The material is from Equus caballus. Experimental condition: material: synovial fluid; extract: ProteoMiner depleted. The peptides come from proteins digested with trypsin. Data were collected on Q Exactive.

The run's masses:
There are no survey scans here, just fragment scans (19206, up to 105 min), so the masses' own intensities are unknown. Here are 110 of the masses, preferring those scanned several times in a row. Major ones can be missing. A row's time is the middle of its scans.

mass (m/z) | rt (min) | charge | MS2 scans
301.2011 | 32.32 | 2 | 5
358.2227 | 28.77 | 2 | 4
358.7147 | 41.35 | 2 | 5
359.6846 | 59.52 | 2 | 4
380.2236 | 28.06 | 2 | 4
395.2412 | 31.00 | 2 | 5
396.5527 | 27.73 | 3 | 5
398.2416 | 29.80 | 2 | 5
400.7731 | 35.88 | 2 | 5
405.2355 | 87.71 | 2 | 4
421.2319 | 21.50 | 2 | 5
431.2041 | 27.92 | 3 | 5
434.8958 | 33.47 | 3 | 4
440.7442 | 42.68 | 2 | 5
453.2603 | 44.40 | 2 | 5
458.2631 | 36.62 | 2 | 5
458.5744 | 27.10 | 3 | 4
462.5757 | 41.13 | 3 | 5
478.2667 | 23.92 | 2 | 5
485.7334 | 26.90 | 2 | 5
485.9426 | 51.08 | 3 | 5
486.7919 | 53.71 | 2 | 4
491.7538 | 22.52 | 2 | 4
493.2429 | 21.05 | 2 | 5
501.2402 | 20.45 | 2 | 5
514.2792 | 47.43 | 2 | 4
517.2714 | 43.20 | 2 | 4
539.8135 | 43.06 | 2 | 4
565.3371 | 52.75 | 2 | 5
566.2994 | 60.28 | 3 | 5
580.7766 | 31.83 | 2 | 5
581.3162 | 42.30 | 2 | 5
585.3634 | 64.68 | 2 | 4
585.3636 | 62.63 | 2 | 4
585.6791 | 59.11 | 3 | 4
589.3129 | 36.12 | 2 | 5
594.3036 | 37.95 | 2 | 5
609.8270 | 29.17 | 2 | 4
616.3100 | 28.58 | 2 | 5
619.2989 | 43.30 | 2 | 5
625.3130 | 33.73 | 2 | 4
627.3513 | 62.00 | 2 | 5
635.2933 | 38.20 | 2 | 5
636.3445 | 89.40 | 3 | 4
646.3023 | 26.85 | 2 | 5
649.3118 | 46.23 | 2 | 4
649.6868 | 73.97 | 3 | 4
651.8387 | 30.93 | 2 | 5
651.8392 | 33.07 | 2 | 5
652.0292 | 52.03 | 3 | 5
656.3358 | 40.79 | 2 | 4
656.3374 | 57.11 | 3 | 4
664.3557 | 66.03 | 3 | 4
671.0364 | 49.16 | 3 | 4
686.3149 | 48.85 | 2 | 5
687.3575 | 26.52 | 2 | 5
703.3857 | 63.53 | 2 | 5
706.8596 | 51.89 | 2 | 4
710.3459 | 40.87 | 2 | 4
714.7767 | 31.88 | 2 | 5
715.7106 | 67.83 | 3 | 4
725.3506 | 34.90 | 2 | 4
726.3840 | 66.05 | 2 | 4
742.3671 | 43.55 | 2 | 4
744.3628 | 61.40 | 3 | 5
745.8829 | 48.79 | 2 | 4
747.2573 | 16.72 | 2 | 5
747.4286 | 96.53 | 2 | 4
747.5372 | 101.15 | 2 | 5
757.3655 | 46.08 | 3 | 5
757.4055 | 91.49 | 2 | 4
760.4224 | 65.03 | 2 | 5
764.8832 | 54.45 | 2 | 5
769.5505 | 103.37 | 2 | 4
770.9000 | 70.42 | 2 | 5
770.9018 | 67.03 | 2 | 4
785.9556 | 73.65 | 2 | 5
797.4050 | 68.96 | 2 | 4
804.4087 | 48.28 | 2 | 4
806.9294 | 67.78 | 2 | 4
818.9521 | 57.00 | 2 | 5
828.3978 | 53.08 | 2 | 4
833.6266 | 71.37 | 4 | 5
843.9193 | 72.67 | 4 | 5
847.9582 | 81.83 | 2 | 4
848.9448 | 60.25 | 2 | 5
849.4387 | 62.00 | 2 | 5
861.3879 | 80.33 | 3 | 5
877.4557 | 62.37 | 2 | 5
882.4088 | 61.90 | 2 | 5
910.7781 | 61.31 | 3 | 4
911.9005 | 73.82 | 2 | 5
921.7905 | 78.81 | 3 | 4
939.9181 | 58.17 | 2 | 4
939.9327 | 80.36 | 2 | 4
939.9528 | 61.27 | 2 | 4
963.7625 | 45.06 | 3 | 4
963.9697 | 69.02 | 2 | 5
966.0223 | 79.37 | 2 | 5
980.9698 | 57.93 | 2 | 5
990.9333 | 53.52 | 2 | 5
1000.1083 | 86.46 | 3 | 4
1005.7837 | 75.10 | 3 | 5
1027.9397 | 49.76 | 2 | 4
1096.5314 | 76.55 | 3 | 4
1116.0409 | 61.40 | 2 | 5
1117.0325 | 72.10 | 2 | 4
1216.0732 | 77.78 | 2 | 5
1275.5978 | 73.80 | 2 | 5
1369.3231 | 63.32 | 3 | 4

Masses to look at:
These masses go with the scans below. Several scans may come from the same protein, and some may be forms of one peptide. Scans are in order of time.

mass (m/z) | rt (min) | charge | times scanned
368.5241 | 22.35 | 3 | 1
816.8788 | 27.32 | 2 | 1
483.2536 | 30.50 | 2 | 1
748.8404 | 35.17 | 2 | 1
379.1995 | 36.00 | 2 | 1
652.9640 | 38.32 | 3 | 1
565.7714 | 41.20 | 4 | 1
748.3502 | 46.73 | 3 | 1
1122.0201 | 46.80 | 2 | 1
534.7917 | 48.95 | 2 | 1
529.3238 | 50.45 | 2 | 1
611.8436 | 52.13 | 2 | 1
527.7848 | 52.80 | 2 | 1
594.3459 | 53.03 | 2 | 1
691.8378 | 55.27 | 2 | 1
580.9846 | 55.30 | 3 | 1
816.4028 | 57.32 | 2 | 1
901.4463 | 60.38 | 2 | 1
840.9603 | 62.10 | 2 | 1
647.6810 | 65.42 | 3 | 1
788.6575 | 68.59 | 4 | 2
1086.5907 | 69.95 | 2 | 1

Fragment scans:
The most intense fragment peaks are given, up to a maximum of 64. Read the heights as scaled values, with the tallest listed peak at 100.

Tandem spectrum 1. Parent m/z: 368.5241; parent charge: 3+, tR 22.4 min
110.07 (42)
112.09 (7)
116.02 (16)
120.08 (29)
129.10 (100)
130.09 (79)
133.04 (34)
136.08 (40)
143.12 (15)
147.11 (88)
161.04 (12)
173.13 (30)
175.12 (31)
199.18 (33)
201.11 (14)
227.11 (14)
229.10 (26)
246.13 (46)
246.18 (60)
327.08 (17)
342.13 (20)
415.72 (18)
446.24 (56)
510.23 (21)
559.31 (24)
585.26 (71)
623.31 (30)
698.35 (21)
Marked peaks: no assignments
Peptide matches: unassigned

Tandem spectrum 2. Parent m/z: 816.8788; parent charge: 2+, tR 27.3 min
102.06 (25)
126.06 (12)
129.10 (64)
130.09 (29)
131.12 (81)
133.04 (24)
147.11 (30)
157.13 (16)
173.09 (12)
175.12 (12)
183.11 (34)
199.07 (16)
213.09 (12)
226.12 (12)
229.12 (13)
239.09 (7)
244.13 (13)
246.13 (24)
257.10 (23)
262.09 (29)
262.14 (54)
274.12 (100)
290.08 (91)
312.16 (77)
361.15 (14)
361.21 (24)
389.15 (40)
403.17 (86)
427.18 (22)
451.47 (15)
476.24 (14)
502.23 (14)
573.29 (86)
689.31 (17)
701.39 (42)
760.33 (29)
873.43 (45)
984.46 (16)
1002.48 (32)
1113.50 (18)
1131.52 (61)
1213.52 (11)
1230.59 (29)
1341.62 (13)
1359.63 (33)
Marked peaks:
  274.12 b2
  290.08 C[Carbamidomethyl]E internal
  403.17 b3
  573.29 y5
  312.16 PDV internal
  129.10 y1-H2O
  1131.52 y10
  262.14 y2
  873.43 y8
  701.39 y6
  389.15 C[Carbamidomethyl]EV internal
  1359.63 y12
  1002.48 y9
  147.11 y1
  1230.59 y11
  130.09 y1-NH3
  262.09 C[Carbamidomethyl]E-CO internal
  102.06 imm E
  361.21 y3
  246.13 a2
  133.04 imm C(cam)
  427.18 PDVD internal
  1113.50 y10-H2O
  984.46 y9-H2O
  502.23 b4
  476.24 y4
  244.13 y2-H2O
  229.12 EV internal
  1341.62 y12-H2O
  213.09 PD internal
Peptide matches:
- IC[Carbamidomethyl]EVEEGDKPDVDK (0.99)

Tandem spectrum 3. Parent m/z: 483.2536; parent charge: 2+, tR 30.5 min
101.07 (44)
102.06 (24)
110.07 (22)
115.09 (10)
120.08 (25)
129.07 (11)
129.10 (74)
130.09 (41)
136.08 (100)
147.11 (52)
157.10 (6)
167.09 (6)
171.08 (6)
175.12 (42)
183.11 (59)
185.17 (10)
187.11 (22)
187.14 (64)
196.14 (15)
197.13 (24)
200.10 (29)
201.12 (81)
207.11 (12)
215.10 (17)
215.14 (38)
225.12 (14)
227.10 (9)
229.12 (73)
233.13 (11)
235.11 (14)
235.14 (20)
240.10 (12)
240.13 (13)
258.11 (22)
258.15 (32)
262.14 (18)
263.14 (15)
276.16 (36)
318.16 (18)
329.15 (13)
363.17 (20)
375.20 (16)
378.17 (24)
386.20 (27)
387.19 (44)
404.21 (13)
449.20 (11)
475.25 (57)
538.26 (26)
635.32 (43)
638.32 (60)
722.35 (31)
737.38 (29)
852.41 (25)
Marked peaks:
  136.08 imm Y
  201.12 a2
  129.10 y1-H2O
  229.12 b2
  638.32 y5
  475.25 y4
  147.11 y1
  101.07 imm Q
  387.19 y3-NH3
  130.09 y1-NH3
  276.16 y2
  258.15 y2-H2O
  737.38 y6
  200.10 AQ internal
  386.20 y3-H2O
  852.41 y7
  102.06 imm E
  378.17 DVY internal
  187.11 DV-CO internal
  258.11 QE internal
  235.14 VY-CO internal
  363.17 YAQ internal
  215.10 DV internal
  263.14 VY internal
  235.11 YA internal
  329.15 AQE internal
  404.21 y3
  207.11 YA-CO internal
  240.10 QE-H2O internal
  449.20 DVYA internal
Peptide matches:
- LDVYAQEK (0.99)

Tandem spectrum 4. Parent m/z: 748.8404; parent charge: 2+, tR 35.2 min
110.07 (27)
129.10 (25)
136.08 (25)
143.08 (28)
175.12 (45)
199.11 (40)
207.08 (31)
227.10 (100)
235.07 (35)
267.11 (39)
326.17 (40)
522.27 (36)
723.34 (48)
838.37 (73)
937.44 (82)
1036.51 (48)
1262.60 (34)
Marked peaks:
  227.10 PE internal
  937.44 y8
  838.37 y7
  723.34 y6
  1036.51 y9
  175.12 y1
  199.11 PE-CO internal
  326.17 PEV internal
  522.27 y4
  235.07 b2
  1262.60 y11
  207.08 a2
  136.08 imm Y
Peptide matches:
- M[Oxidation]SPEVVDSNPYSR (0.99)

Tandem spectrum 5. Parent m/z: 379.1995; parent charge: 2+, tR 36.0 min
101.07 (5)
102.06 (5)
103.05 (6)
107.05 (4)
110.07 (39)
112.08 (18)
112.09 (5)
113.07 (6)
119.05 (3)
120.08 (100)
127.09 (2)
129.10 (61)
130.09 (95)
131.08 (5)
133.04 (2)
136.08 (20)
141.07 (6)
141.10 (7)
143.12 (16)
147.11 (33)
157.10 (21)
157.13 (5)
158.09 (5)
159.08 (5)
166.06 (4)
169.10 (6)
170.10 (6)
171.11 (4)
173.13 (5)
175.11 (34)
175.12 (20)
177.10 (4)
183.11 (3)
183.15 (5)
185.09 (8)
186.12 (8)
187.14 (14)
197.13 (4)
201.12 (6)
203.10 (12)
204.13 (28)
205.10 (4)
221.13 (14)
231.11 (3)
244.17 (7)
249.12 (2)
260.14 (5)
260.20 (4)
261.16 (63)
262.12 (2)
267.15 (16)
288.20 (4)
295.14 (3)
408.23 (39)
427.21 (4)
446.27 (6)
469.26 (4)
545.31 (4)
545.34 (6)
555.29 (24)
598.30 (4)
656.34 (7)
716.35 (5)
Marked peaks:
  120.08 imm F
  130.09 y1-NH3
  261.16 y3
  129.10 y1-H2O
  408.23 y4
  175.11 a2
  147.11 y1
  204.13 y2
  555.29 y5
  267.15 FF-CO internal
  221.13 TF-CO internal
  203.10 b2
  186.12 y2-H2O
  185.09 b2-H2O
  656.34 y6
  177.10 FG-CO internal
  205.10 FG internal
  231.11 TF-H2O internal
  295.14 FF internal
  262.12 FGG internal
  249.12 TF internal
Peptide matches:
- TTFFGGK (0.99)

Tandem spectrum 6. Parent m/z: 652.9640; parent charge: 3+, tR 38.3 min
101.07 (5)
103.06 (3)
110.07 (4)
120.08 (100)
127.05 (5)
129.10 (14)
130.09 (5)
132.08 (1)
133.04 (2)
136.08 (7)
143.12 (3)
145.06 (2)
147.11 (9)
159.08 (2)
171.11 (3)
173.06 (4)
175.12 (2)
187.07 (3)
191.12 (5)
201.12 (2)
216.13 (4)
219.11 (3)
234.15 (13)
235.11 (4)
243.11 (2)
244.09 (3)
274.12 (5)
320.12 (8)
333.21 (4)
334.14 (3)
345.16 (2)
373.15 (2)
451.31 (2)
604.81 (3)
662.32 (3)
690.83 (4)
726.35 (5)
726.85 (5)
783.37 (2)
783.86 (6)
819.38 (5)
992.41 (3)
Marked peaks:
  120.08 imm F
  129.10 y1-H2O
  234.15 y2
  147.11 y1
  320.12 b3
  783.86 y14^2+
  819.38 y15^2+
  130.09 y1-NH3
  101.07 imm Q
  726.85 y13^2+ 13C
  191.12 FA-CO internal
  726.35 y13^2+
  216.13 y2-H2O
  690.83 y12^2+
  173.06 b2
  333.21 y3
  244.09 DAG internal
  219.11 FA internal
  334.14 DFA internal
  187.07 AD internal
  662.32 y11^2+
  604.81 y10^2+
  159.08 AD-CO internal
  145.06 a2
  243.11 NQ internal
  373.15 b4-H2O
Peptide matches:
- GDFADAGN[Deamidated]RDNTFNQVSK (0.75)
- GDFADAGNRDN[Deamidated]TFNQVSK (0.10)
- GDFADAGNRDNTFN[Deamidated]QVSK (0.10)
- GDFADAGNRDNTFNQ[Deamidated]VSK (0.05)

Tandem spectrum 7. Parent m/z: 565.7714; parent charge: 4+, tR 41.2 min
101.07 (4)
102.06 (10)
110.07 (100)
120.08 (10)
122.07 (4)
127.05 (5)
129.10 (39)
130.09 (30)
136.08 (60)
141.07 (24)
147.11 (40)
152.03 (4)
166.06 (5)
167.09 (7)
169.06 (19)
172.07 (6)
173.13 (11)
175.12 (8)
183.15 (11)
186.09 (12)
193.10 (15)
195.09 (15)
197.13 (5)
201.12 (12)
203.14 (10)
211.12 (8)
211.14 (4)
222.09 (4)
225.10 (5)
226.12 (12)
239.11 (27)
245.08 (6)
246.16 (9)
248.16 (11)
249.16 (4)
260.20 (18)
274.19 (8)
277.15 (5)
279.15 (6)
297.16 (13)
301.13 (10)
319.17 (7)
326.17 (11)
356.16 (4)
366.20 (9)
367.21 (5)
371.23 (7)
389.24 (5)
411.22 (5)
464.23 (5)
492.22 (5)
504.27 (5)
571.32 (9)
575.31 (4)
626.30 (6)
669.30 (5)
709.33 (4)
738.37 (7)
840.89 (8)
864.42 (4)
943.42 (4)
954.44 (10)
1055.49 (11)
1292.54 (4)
Marked peaks:
  110.07 imm H
  136.08 imm Y
  147.11 y1
  129.10 y1-H2O
  130.09 y1-NH3
  239.11 TH internal
  169.06 b2-NH3
  260.20 y2
  201.12 VT internal
  186.09 b2
  173.13 VT-CO internal
  183.15 PI-CO internal
  1055.49 y9
  326.17 PID internal
  102.06 imm E
  301.13 YH internal
  954.44 y8
  840.89 y14^2+
  211.12 TH-CO internal
  738.37 y6
  371.23 y3-H2O
  172.07 NG internal
  626.30 PIDYH internal
  245.08 DE internal
  669.30 y11-H2O^2+
  389.24 y3
  504.27 y4
  225.10 b3-H2O
  211.14 PI internal
  575.31 y5
Peptide matches:
- ANGVTHPIDYHTTDYADEIK (0.99)

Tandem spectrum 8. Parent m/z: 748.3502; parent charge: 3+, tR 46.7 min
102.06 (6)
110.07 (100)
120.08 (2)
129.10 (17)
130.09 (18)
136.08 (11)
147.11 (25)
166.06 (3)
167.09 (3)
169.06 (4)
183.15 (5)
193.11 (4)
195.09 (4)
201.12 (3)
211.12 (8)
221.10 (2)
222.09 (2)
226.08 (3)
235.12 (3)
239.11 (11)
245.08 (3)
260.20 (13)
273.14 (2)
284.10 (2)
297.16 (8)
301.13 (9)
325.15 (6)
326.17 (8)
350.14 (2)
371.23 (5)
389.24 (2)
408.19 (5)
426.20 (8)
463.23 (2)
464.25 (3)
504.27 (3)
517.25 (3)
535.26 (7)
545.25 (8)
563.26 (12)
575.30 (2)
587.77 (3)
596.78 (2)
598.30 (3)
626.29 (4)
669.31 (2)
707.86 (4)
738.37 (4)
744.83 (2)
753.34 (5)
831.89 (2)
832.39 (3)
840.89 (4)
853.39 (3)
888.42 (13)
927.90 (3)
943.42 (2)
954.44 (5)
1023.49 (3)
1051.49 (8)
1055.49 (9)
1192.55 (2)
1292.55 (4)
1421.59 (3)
Relative to scan 7, this peptide measures about 17.03 Da lighter. Shared peaks include scan 7's y2, y3, y4, y5, y6, y8, y9 and y14^2+. Shifted by that mass: scan 7's b2 to 169.06.
Marked peaks:
  110.07 imm H
  147.11 y1
  130.09 y1-NH3
  129.10 y1-H2O
  888.42 b9
  260.20 y2
  563.26 b6
  136.08 imm Y
  239.11 TH internal
  1055.49 y9
  301.13 YH internal
  297.16 a4
  326.17 PID internal
  426.20 b5
  545.25 b6-H2O
  1051.49 b10
  211.12 TH-CO internal
  535.26 a6
  102.06 imm E
  325.15 b4
  954.44 y8
  408.19 b5-H2O
  753.34 b14^2+
  371.23 y3-H2O
  738.37 y6
  169.06 b2
  626.29 PIDYH internal
  840.89 y14^2+
  226.08 b3
  587.77 y10-H2O^2+
  245.08 DE internal
  927.90 b17^2+
  504.27 y4
  201.12 VT internal
  1023.49 a10
  832.39 y14-H2O^2+ 13C
  853.39 y7
  235.12 HP internal
  350.14 DYA internal
  273.14 YH-CO internal
  389.24 y3
  1192.55 y10
  831.89 y14-H2O^2+
  575.30 y5
  221.10 TH-H2O internal
  463.23 HPID internal
  744.83 b14-NH3^2+
  596.78 y10^2+
  669.31 y11-H2O^2+
Peptide matches:
- AN[Ammonia-loss]GVTHPIDYHTTDYADEIK (0.75)

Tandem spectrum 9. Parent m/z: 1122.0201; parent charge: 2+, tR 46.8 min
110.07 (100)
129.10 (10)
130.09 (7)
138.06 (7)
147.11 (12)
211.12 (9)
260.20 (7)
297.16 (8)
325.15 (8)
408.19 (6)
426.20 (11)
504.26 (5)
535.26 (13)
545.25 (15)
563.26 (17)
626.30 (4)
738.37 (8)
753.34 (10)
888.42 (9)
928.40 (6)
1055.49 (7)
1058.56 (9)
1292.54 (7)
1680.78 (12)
Marked peaks:
  110.07 imm H
  563.26 b6
  545.25 b6-H2O
  535.26 a6
  147.11 y1
  1680.78 y14
  426.20 b5
  129.10 y1-H2O
  753.34 b14^2+
  888.42 b9
  325.15 b4
  297.16 a4
  738.37 y6
  260.20 y2
  130.09 y1-NH3
  1055.49 y9
  408.19 b5-H2O
  504.26 y4
  626.30 PIDYH internal
Peptide matches:
- AN[Ammonia-loss]GVTHPIDYHTTDYADEIK (0.35)

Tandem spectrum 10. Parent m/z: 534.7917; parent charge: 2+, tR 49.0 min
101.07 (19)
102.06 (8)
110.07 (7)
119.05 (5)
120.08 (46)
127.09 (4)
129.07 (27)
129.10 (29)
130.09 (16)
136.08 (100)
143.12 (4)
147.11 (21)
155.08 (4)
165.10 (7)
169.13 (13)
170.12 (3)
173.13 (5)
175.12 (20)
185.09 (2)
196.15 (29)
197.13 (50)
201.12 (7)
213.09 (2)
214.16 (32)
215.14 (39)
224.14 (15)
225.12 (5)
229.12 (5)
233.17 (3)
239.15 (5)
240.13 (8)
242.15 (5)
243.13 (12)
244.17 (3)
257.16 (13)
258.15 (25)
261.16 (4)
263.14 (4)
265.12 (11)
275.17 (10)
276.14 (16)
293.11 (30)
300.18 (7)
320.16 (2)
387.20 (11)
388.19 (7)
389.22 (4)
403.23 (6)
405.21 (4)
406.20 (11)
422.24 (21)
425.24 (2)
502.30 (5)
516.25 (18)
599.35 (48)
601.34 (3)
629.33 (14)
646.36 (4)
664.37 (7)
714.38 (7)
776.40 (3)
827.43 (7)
Marked peaks:
  136.08 imm Y
  120.08 imm F
  215.14 EI-CO internal
  214.16 a2
  293.11 YE internal
  129.10 y1-H2O
  258.15 y2-NH3
  147.11 y1
  422.24 y3
  101.07 a1
  516.25 b4-H2O
  130.09 y1-NH3
  276.14 FQ internal
  224.14 b2-H2O
  629.33 b5-H2O
  257.16 y2-H2O
  243.13 EI internal
  387.20 b3-H2O
  265.12 YE-CO internal
  406.20 IYE internal
  275.17 y2
  102.06 imm E
  827.43 y6
  388.19 b3-NH3
  664.37 y5
  242.15 b2
  225.12 b2-NH3
  389.22 IFQ internal
  646.36 y5-H2O
  261.16 IF internal
  405.21 b3
  776.40 b6-H2O
  233.17 IF-CO internal
Peptide matches:
- QIYEIFQK (0.99)

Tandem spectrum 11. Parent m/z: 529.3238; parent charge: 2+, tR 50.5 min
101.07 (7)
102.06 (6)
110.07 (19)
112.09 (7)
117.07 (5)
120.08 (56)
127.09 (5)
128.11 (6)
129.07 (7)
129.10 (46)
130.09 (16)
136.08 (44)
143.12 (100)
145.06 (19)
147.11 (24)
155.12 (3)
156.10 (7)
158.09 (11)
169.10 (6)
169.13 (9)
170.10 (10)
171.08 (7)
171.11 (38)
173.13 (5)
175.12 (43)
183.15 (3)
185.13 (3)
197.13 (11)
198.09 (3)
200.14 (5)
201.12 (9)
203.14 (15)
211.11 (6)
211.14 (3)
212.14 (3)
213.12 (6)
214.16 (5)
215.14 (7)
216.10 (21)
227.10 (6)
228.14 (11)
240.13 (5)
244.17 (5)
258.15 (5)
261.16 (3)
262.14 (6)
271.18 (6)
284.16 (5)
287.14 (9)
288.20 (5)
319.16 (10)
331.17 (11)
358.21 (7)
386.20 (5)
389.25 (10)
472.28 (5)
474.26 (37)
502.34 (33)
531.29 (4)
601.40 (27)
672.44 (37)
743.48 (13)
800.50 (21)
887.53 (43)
Marked peaks:
  143.12 a2
  175.12 y1
  887.53 y9
  171.11 b2
  672.44 y6
  502.34 y4
  601.40 y5
  216.10 SGA internal
  800.50 y8
  145.06 SG internal
  743.48 y7
  197.13 LT-H2O internal
  158.09 y1-NH3
  389.25 y3
  287.14 SGAA internal
  201.12 LS internal
  129.07 GA internal
  112.09 imm R-NH3
  358.21 a5
  215.14 LT internal
  101.07 GA-CO internal
  271.18 y2-NH3
  258.15 b3
  386.20 b5
  288.20 y2
  240.13 b3-H2O
  173.13 LS-CO internal
  117.07 SG-CO internal
  198.09 SGA-H2O internal
Peptide matches:
- GLSGAAVLTLR (0.99)

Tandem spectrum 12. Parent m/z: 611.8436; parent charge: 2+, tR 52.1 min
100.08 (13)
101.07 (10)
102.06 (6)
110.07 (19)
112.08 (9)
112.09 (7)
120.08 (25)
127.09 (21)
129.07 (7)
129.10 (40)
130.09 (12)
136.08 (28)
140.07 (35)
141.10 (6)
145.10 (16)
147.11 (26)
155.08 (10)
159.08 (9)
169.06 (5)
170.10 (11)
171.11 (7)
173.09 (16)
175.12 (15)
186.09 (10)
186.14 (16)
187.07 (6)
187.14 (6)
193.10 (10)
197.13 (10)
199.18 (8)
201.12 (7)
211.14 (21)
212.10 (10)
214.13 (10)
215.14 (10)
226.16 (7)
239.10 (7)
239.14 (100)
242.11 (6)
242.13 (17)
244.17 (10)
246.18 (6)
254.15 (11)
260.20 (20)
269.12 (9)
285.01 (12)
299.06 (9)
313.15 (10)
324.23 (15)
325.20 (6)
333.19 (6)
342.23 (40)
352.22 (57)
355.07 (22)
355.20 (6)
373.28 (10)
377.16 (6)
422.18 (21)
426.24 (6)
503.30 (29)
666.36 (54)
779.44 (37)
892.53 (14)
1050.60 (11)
Marked peaks:
  666.36 y6
  779.44 y7
  503.30 y5
  136.08 imm Y
  145.10 a2
  173.09 b2
  175.12 y1
  892.53 y8
  1050.60 y10
  212.10 b3-H2O
  313.15 b4-H2O
  155.08 b2-H2O
  112.09 imm R-NH3
  426.24 b5-H2O
  333.19 y3
Peptide matches:
- ATGTLLYGLASR (0.95)

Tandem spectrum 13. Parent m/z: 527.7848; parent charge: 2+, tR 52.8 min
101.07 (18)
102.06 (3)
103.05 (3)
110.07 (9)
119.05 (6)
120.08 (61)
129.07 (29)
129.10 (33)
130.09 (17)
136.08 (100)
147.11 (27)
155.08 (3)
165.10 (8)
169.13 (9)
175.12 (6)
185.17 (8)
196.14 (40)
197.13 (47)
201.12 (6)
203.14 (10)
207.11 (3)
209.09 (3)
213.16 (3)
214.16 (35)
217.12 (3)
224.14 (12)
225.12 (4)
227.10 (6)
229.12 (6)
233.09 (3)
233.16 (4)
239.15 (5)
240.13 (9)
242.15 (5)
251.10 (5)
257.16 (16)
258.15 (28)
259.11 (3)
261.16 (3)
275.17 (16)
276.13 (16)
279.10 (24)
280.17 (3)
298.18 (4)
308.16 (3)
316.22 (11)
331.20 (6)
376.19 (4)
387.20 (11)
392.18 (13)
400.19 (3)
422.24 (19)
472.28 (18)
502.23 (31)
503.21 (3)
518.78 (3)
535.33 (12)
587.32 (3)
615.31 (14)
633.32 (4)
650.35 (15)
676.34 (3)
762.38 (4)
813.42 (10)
Marked peaks:
  136.08 imm Y
  120.08 imm F
  214.16 a2
  129.10 y1-H2O
  502.23 b4-H2O
  258.15 y2-NH3
  147.11 y1
  279.10 YD internal
  422.24 y3
  101.07 a1
  130.09 y1-NH3
  275.17 y2
  257.16 y2-H2O
  276.13 FQ internal
  650.35 y5
  615.31 b5-H2O
  392.18 IYD internal
  224.14 b2-H2O
  535.33 y4
  387.20 b3-H2O
  813.42 y6
  229.12 DI internal
  201.12 DI-CO internal
  242.15 b2
  251.10 YD-CO internal
  762.38 b6-H2O
  376.19 DIF internal
  225.12 b2-NH3
  233.16 IF-CO internal
  633.32 b5
  518.78 precursor-H2O^2+
  503.21 b4-NH3
  261.16 IF internal
Peptide matches:
- QIYDIFQK (0.99)

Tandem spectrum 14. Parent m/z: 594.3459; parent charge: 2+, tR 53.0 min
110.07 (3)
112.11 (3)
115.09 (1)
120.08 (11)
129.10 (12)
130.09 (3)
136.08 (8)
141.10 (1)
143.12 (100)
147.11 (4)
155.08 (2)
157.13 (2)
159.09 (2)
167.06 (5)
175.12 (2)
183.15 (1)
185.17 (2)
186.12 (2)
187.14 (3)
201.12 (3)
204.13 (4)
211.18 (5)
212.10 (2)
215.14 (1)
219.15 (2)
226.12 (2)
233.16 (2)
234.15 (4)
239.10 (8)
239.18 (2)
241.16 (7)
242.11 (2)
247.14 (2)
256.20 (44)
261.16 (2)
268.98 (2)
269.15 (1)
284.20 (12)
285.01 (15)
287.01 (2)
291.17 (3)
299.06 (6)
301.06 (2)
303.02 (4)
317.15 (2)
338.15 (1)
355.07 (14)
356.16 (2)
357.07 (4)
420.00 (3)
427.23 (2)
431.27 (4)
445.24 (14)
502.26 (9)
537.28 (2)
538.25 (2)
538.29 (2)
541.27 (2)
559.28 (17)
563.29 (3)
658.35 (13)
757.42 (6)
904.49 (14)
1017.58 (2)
Marked peaks:
  143.12 a1
  256.20 a2
  904.49 y7
  658.35 y5
  284.20 b2
  129.10 y1-H2O
  120.08 imm F
  757.42 y6
  431.27 b3
  147.11 y1
  130.09 y1-NH3
  247.14 FV internal
  261.16 LF internal
  219.15 FV-CO internal
  233.16 LF-CO internal
  1017.58 y8
Peptide matches:
- K[Acetyl]LFVREPEK (0.55)
- [Acetyl]-KLFVREPEK (0.40)

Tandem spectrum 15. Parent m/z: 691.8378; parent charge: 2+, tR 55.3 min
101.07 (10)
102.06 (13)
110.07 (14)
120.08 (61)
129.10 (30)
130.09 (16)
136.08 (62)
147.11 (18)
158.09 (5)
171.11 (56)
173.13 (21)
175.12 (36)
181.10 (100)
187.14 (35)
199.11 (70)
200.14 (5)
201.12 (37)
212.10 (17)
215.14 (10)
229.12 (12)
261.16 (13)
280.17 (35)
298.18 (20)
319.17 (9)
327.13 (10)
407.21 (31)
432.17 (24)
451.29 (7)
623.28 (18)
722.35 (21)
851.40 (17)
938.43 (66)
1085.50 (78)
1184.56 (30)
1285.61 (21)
Marked peaks:
  181.10 b2-H2O
  1085.50 y9
  199.11 b2
  938.43 y8
  120.08 imm F
  171.11 a2
  201.12 TV internal
  175.12 y1
  280.17 b3-H2O
  407.21 y3
  1184.56 y10
  722.35 y6
  173.13 TV-CO internal
  1285.61 y11
  298.18 b3
  623.28 y5
  851.40 y7
  102.06 imm E
  229.12 EV internal
  158.09 y1-NH3
Peptide matches:
- PTVFSEVTDTMR (0.99)

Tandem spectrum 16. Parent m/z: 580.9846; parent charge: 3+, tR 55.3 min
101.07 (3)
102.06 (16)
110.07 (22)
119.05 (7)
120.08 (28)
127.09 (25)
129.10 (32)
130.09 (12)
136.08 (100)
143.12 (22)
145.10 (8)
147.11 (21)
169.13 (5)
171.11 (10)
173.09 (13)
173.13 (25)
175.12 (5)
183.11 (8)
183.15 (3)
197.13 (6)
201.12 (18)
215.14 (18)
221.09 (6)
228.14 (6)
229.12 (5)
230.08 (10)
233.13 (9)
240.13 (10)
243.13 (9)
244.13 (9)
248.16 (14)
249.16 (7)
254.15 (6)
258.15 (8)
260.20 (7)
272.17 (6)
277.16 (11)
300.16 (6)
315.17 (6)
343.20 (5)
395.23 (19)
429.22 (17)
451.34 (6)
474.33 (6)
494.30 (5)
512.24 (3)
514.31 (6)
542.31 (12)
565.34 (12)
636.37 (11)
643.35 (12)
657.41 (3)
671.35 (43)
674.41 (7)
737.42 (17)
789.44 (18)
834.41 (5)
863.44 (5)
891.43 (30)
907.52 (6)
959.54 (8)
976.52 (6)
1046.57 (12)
Marked peaks:
  136.08 imm Y
  671.35 b6
  129.10 y1-H2O
  891.43 b8
  120.08 imm F
  173.13 SL-CO internal
  143.12 GL-CO internal
  147.11 y1
  395.23 y3
  201.12 SL internal
  215.14 LT internal
  429.22 b4
  737.42 y7
  102.06 imm E
  248.16 y2
  173.09 TA internal
  542.31 b5
  565.34 y5
  130.09 y1-NH3
  643.35 a6
  636.37 y6
  171.11 GL internal
  243.13 LE internal
  244.13 TAA internal
  145.10 TA-CO internal
  183.11 SL-H2O internal
  907.52 y9
  315.17 NSL internal
  221.09 YG internal
  197.13 LT-H2O internal
  514.31 a5
  834.41 b7
  863.44 a8
  343.20 GLTA internal
  494.30 y4
Peptide matches:
- RANSLEYGLTAAVFTK (0.99)

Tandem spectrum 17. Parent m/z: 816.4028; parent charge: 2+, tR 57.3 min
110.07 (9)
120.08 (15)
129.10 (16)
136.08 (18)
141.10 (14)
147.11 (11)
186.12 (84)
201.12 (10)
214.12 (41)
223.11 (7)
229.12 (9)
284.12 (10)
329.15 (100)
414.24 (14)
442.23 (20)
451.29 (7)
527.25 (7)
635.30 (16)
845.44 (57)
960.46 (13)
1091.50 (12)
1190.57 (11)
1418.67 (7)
Marked peaks:
  329.15 b3
  186.12 a2
  845.44 y9
  214.12 b2
  442.23 b4
  635.30 y7
  129.10 y1-H2O
  414.24 a4
  960.46 y10
  1091.50 y11
  1190.57 y12
  147.11 y1
  201.12 y2-NH3
  229.12 DI internal
  527.25 PLGGSD internal
  1418.67 y14
Peptide matches:
- [Carbamidomethyl]-GVDIVMDPLGGSDTAK (0.65)

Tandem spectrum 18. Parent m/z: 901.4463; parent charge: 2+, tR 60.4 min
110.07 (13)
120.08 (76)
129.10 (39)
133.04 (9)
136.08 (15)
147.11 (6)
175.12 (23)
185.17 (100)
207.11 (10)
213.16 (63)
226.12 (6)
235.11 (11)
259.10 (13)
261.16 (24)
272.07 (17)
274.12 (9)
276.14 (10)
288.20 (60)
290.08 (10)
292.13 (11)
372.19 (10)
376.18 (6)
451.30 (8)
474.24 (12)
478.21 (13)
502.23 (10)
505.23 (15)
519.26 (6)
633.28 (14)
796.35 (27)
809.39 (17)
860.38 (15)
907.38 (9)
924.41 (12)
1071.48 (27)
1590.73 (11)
Marked peaks:
  185.17 a2
  120.08 imm F
  213.16 b2
  129.10 y1-H2O
  1071.48 y8
  796.35 y6
  261.16 y2
  136.08 imm Y
  505.23 y4
  633.28 y5
  259.10 SGN internal
  924.41 y7
  292.13 QY internal
  235.11 FS internal
  276.14 FQ internal
  207.11 FS-CO internal
  372.19 SGNL internal
  907.38 y7-NH3
  147.11 y1
  376.18 y3
Peptide matches:
- IVFSGNLFQYQEDNK (0.99)

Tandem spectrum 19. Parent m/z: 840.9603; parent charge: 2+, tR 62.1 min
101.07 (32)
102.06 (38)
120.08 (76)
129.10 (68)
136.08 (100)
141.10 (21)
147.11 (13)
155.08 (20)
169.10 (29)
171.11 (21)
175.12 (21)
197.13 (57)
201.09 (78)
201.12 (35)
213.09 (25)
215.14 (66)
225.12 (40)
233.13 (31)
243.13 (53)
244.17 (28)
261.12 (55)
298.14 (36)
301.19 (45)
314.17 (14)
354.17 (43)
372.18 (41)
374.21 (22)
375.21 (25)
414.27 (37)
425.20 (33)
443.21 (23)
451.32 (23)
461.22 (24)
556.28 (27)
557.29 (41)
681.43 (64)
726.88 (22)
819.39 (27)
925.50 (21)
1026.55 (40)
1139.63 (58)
Marked peaks:
  201.09 EA internal
  129.10 y1-H2O
  215.14 a2
  681.43 y7
  1139.63 y11
  243.13 b2
  301.19 y3
  354.17 b3-H2O
  372.18 b3
  225.12 b2-H2O
  1026.55 y10
  102.06 a1
  414.27 y4
  425.20 b4-H2O
  244.17 y2
  443.21 b4
  925.50 y9
  171.11 AV internal
  155.08 PG internal
  314.17 LEA internal
  147.11 y1
Peptide matches:
- ELEAVLTDEPGLLGPK (0.99)

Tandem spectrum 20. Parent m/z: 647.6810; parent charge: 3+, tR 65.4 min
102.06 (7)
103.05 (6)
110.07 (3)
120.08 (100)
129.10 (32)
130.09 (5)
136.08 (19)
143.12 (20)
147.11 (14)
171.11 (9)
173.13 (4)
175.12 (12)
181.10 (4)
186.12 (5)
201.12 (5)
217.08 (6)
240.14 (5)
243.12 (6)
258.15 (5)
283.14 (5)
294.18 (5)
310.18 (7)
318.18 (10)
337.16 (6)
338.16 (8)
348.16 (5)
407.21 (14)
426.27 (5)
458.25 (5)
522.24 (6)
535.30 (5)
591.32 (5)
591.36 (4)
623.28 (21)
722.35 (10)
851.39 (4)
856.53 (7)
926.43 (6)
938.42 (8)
Compared with scan 15, the neutral mass is about 558.36 Da heavier. The peaks in common include that scan's y1, y3, y5, y6, y7 and y8. Shifted by that mass: that scan's b3 to 856.53 (b8 here).
Marked peaks:
  120.08 imm F
  623.28 y5
  143.12 a2
  407.21 y3
  175.12 y1
  318.18 b3
  722.35 y6
  171.11 b2
  938.42 y8
  856.53 b8
  102.06 imm E
  217.08 SE internal
  522.24 y4
  201.12 TV internal
  426.27 KPTV internal
  173.13 TV-CO internal
  851.39 y7
Peptide matches:
- GLFIKPTVFSEVTDTMR (0.99)

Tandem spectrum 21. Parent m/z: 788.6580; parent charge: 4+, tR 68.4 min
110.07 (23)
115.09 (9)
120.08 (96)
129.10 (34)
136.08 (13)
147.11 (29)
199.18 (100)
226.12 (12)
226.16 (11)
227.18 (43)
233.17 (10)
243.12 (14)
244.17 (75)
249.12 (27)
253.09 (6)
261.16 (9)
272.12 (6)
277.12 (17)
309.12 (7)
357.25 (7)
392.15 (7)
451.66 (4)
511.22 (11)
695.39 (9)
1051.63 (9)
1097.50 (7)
Marked peaks:
  199.18 a2
  120.08 imm F
  244.17 y2
  227.18 b2
  129.10 y1-H2O
  147.11 y1
  249.12 FE-CO internal
  110.07 imm H
  277.12 FE internal
  226.12 PQ internal
  226.16 y2-H2O
  233.17 IF-CO internal
  261.16 IF internal
  1051.63 y9
  695.39 PTHFLV internal
  357.25 y3
  392.15 FED internal
  253.09 HD internal
Peptide matches:
- IIFEDDQC[Carbamidomethyl]LAFHDISPQAPTHFLVIPK (0.60)

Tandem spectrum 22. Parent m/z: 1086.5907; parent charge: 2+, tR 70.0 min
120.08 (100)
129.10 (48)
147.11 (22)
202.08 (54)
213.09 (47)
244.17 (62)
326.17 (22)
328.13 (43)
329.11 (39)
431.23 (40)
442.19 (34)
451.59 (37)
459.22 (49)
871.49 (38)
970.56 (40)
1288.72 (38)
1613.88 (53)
Marked peaks:
  244.17 y2
  202.08 b2
  1613.88 y15
  459.22 b5
  129.10 y1-H2O
  213.09 PD internal
  328.13 b4-H2O
  431.23 a5
  329.11 b4-NH3
  1288.72 y12
  442.19 b5-NH3
  147.11 y1
  326.17 PDL internal
Peptide matches:
- NSSGLVPDLPEGITVAYTIPK as its M+1 isotope (0.90)

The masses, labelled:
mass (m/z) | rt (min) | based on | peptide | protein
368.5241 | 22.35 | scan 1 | unassigned | -
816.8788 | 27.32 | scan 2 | IC[Carbamidomethyl]EVEEGDKPDVDK | ALDH1A3
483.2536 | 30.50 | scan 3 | LDVYAQEK | FDPS
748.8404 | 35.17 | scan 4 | M[Oxidation]SPEVVDSNPYSR | UBA5
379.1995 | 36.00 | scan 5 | TTFFGGK | GSTO1
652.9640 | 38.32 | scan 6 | GDFADAGN[Deamidated]RDNTFNQVSK (site uncertain) | FGA
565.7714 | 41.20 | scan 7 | ANGVTHPIDYHTTDYADEIK | VAT1
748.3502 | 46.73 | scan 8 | AN[Ammonia-loss]GVTHPIDYHTTDYADEIK (uncertain) | VAT1, if the peptide is right
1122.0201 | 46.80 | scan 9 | AN[Ammonia-loss]GVTHPIDYHTTDYADEIK (only a guess) | VAT1, if the peptide is right
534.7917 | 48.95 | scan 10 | QIYEIFQK | a variant or close relative of EIF4A1
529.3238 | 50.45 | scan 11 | GLSGAAVLTLR | RNPEP
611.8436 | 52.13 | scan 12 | ATGTLLYGLASR | QARS1
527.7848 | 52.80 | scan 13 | QIYDIFQK | EIF4A1
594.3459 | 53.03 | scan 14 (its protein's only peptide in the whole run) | K[Acetyl]LFVREPEK (site uncertain) | PRKCQ (rests on one peptide)
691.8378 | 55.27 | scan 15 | PTVFSEVTDTMR | ALDH1A3
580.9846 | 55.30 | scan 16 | RANSLEYGLTAAVFTK | ALDH1A3
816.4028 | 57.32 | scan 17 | [Carbamidomethyl]-GVDIVMDPLGGSDTAK (uncertain) | VAT1, if the peptide is right
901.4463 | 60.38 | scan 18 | IVFSGNLFQYQEDNK | NIBAN2
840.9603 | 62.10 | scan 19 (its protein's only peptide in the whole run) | ELEAVLTDEPGLLGPK | NCKAP1L (rests on one peptide)
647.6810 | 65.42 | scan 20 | GLFIKPTVFSEVTDTMR | ALDH1A3
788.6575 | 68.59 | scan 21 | IIFEDDQC[Carbamidomethyl]LAFHDISPQAPTHFLVIPK (uncertain) | HINT1, if the peptide is right
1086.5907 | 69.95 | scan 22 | NSSGLVPDLPEGITVAYTIPK as its M+1 isotope | UBA5

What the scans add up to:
- Scans 2, 15, 16 and 20: 4 peptides of Retinaldehyde dehydrogenase 3 (ALDH1A3, A0A9L0SS01). These scans cover residues 133-146, 463-479 and 504-519 of its 585 residues.
- Scans 4 and 22: 2 peptides of Ubiquitin-like modifier-activating enzyme 5 (UBA5, A0A5F5Q3Z6). These scans cover residues 43-55 and 356-376 of its 404 residues.
- Scans 10 and 13: 2 peptides of RNA helicase (EIF4A1, F6XTN1) or of its close relatives.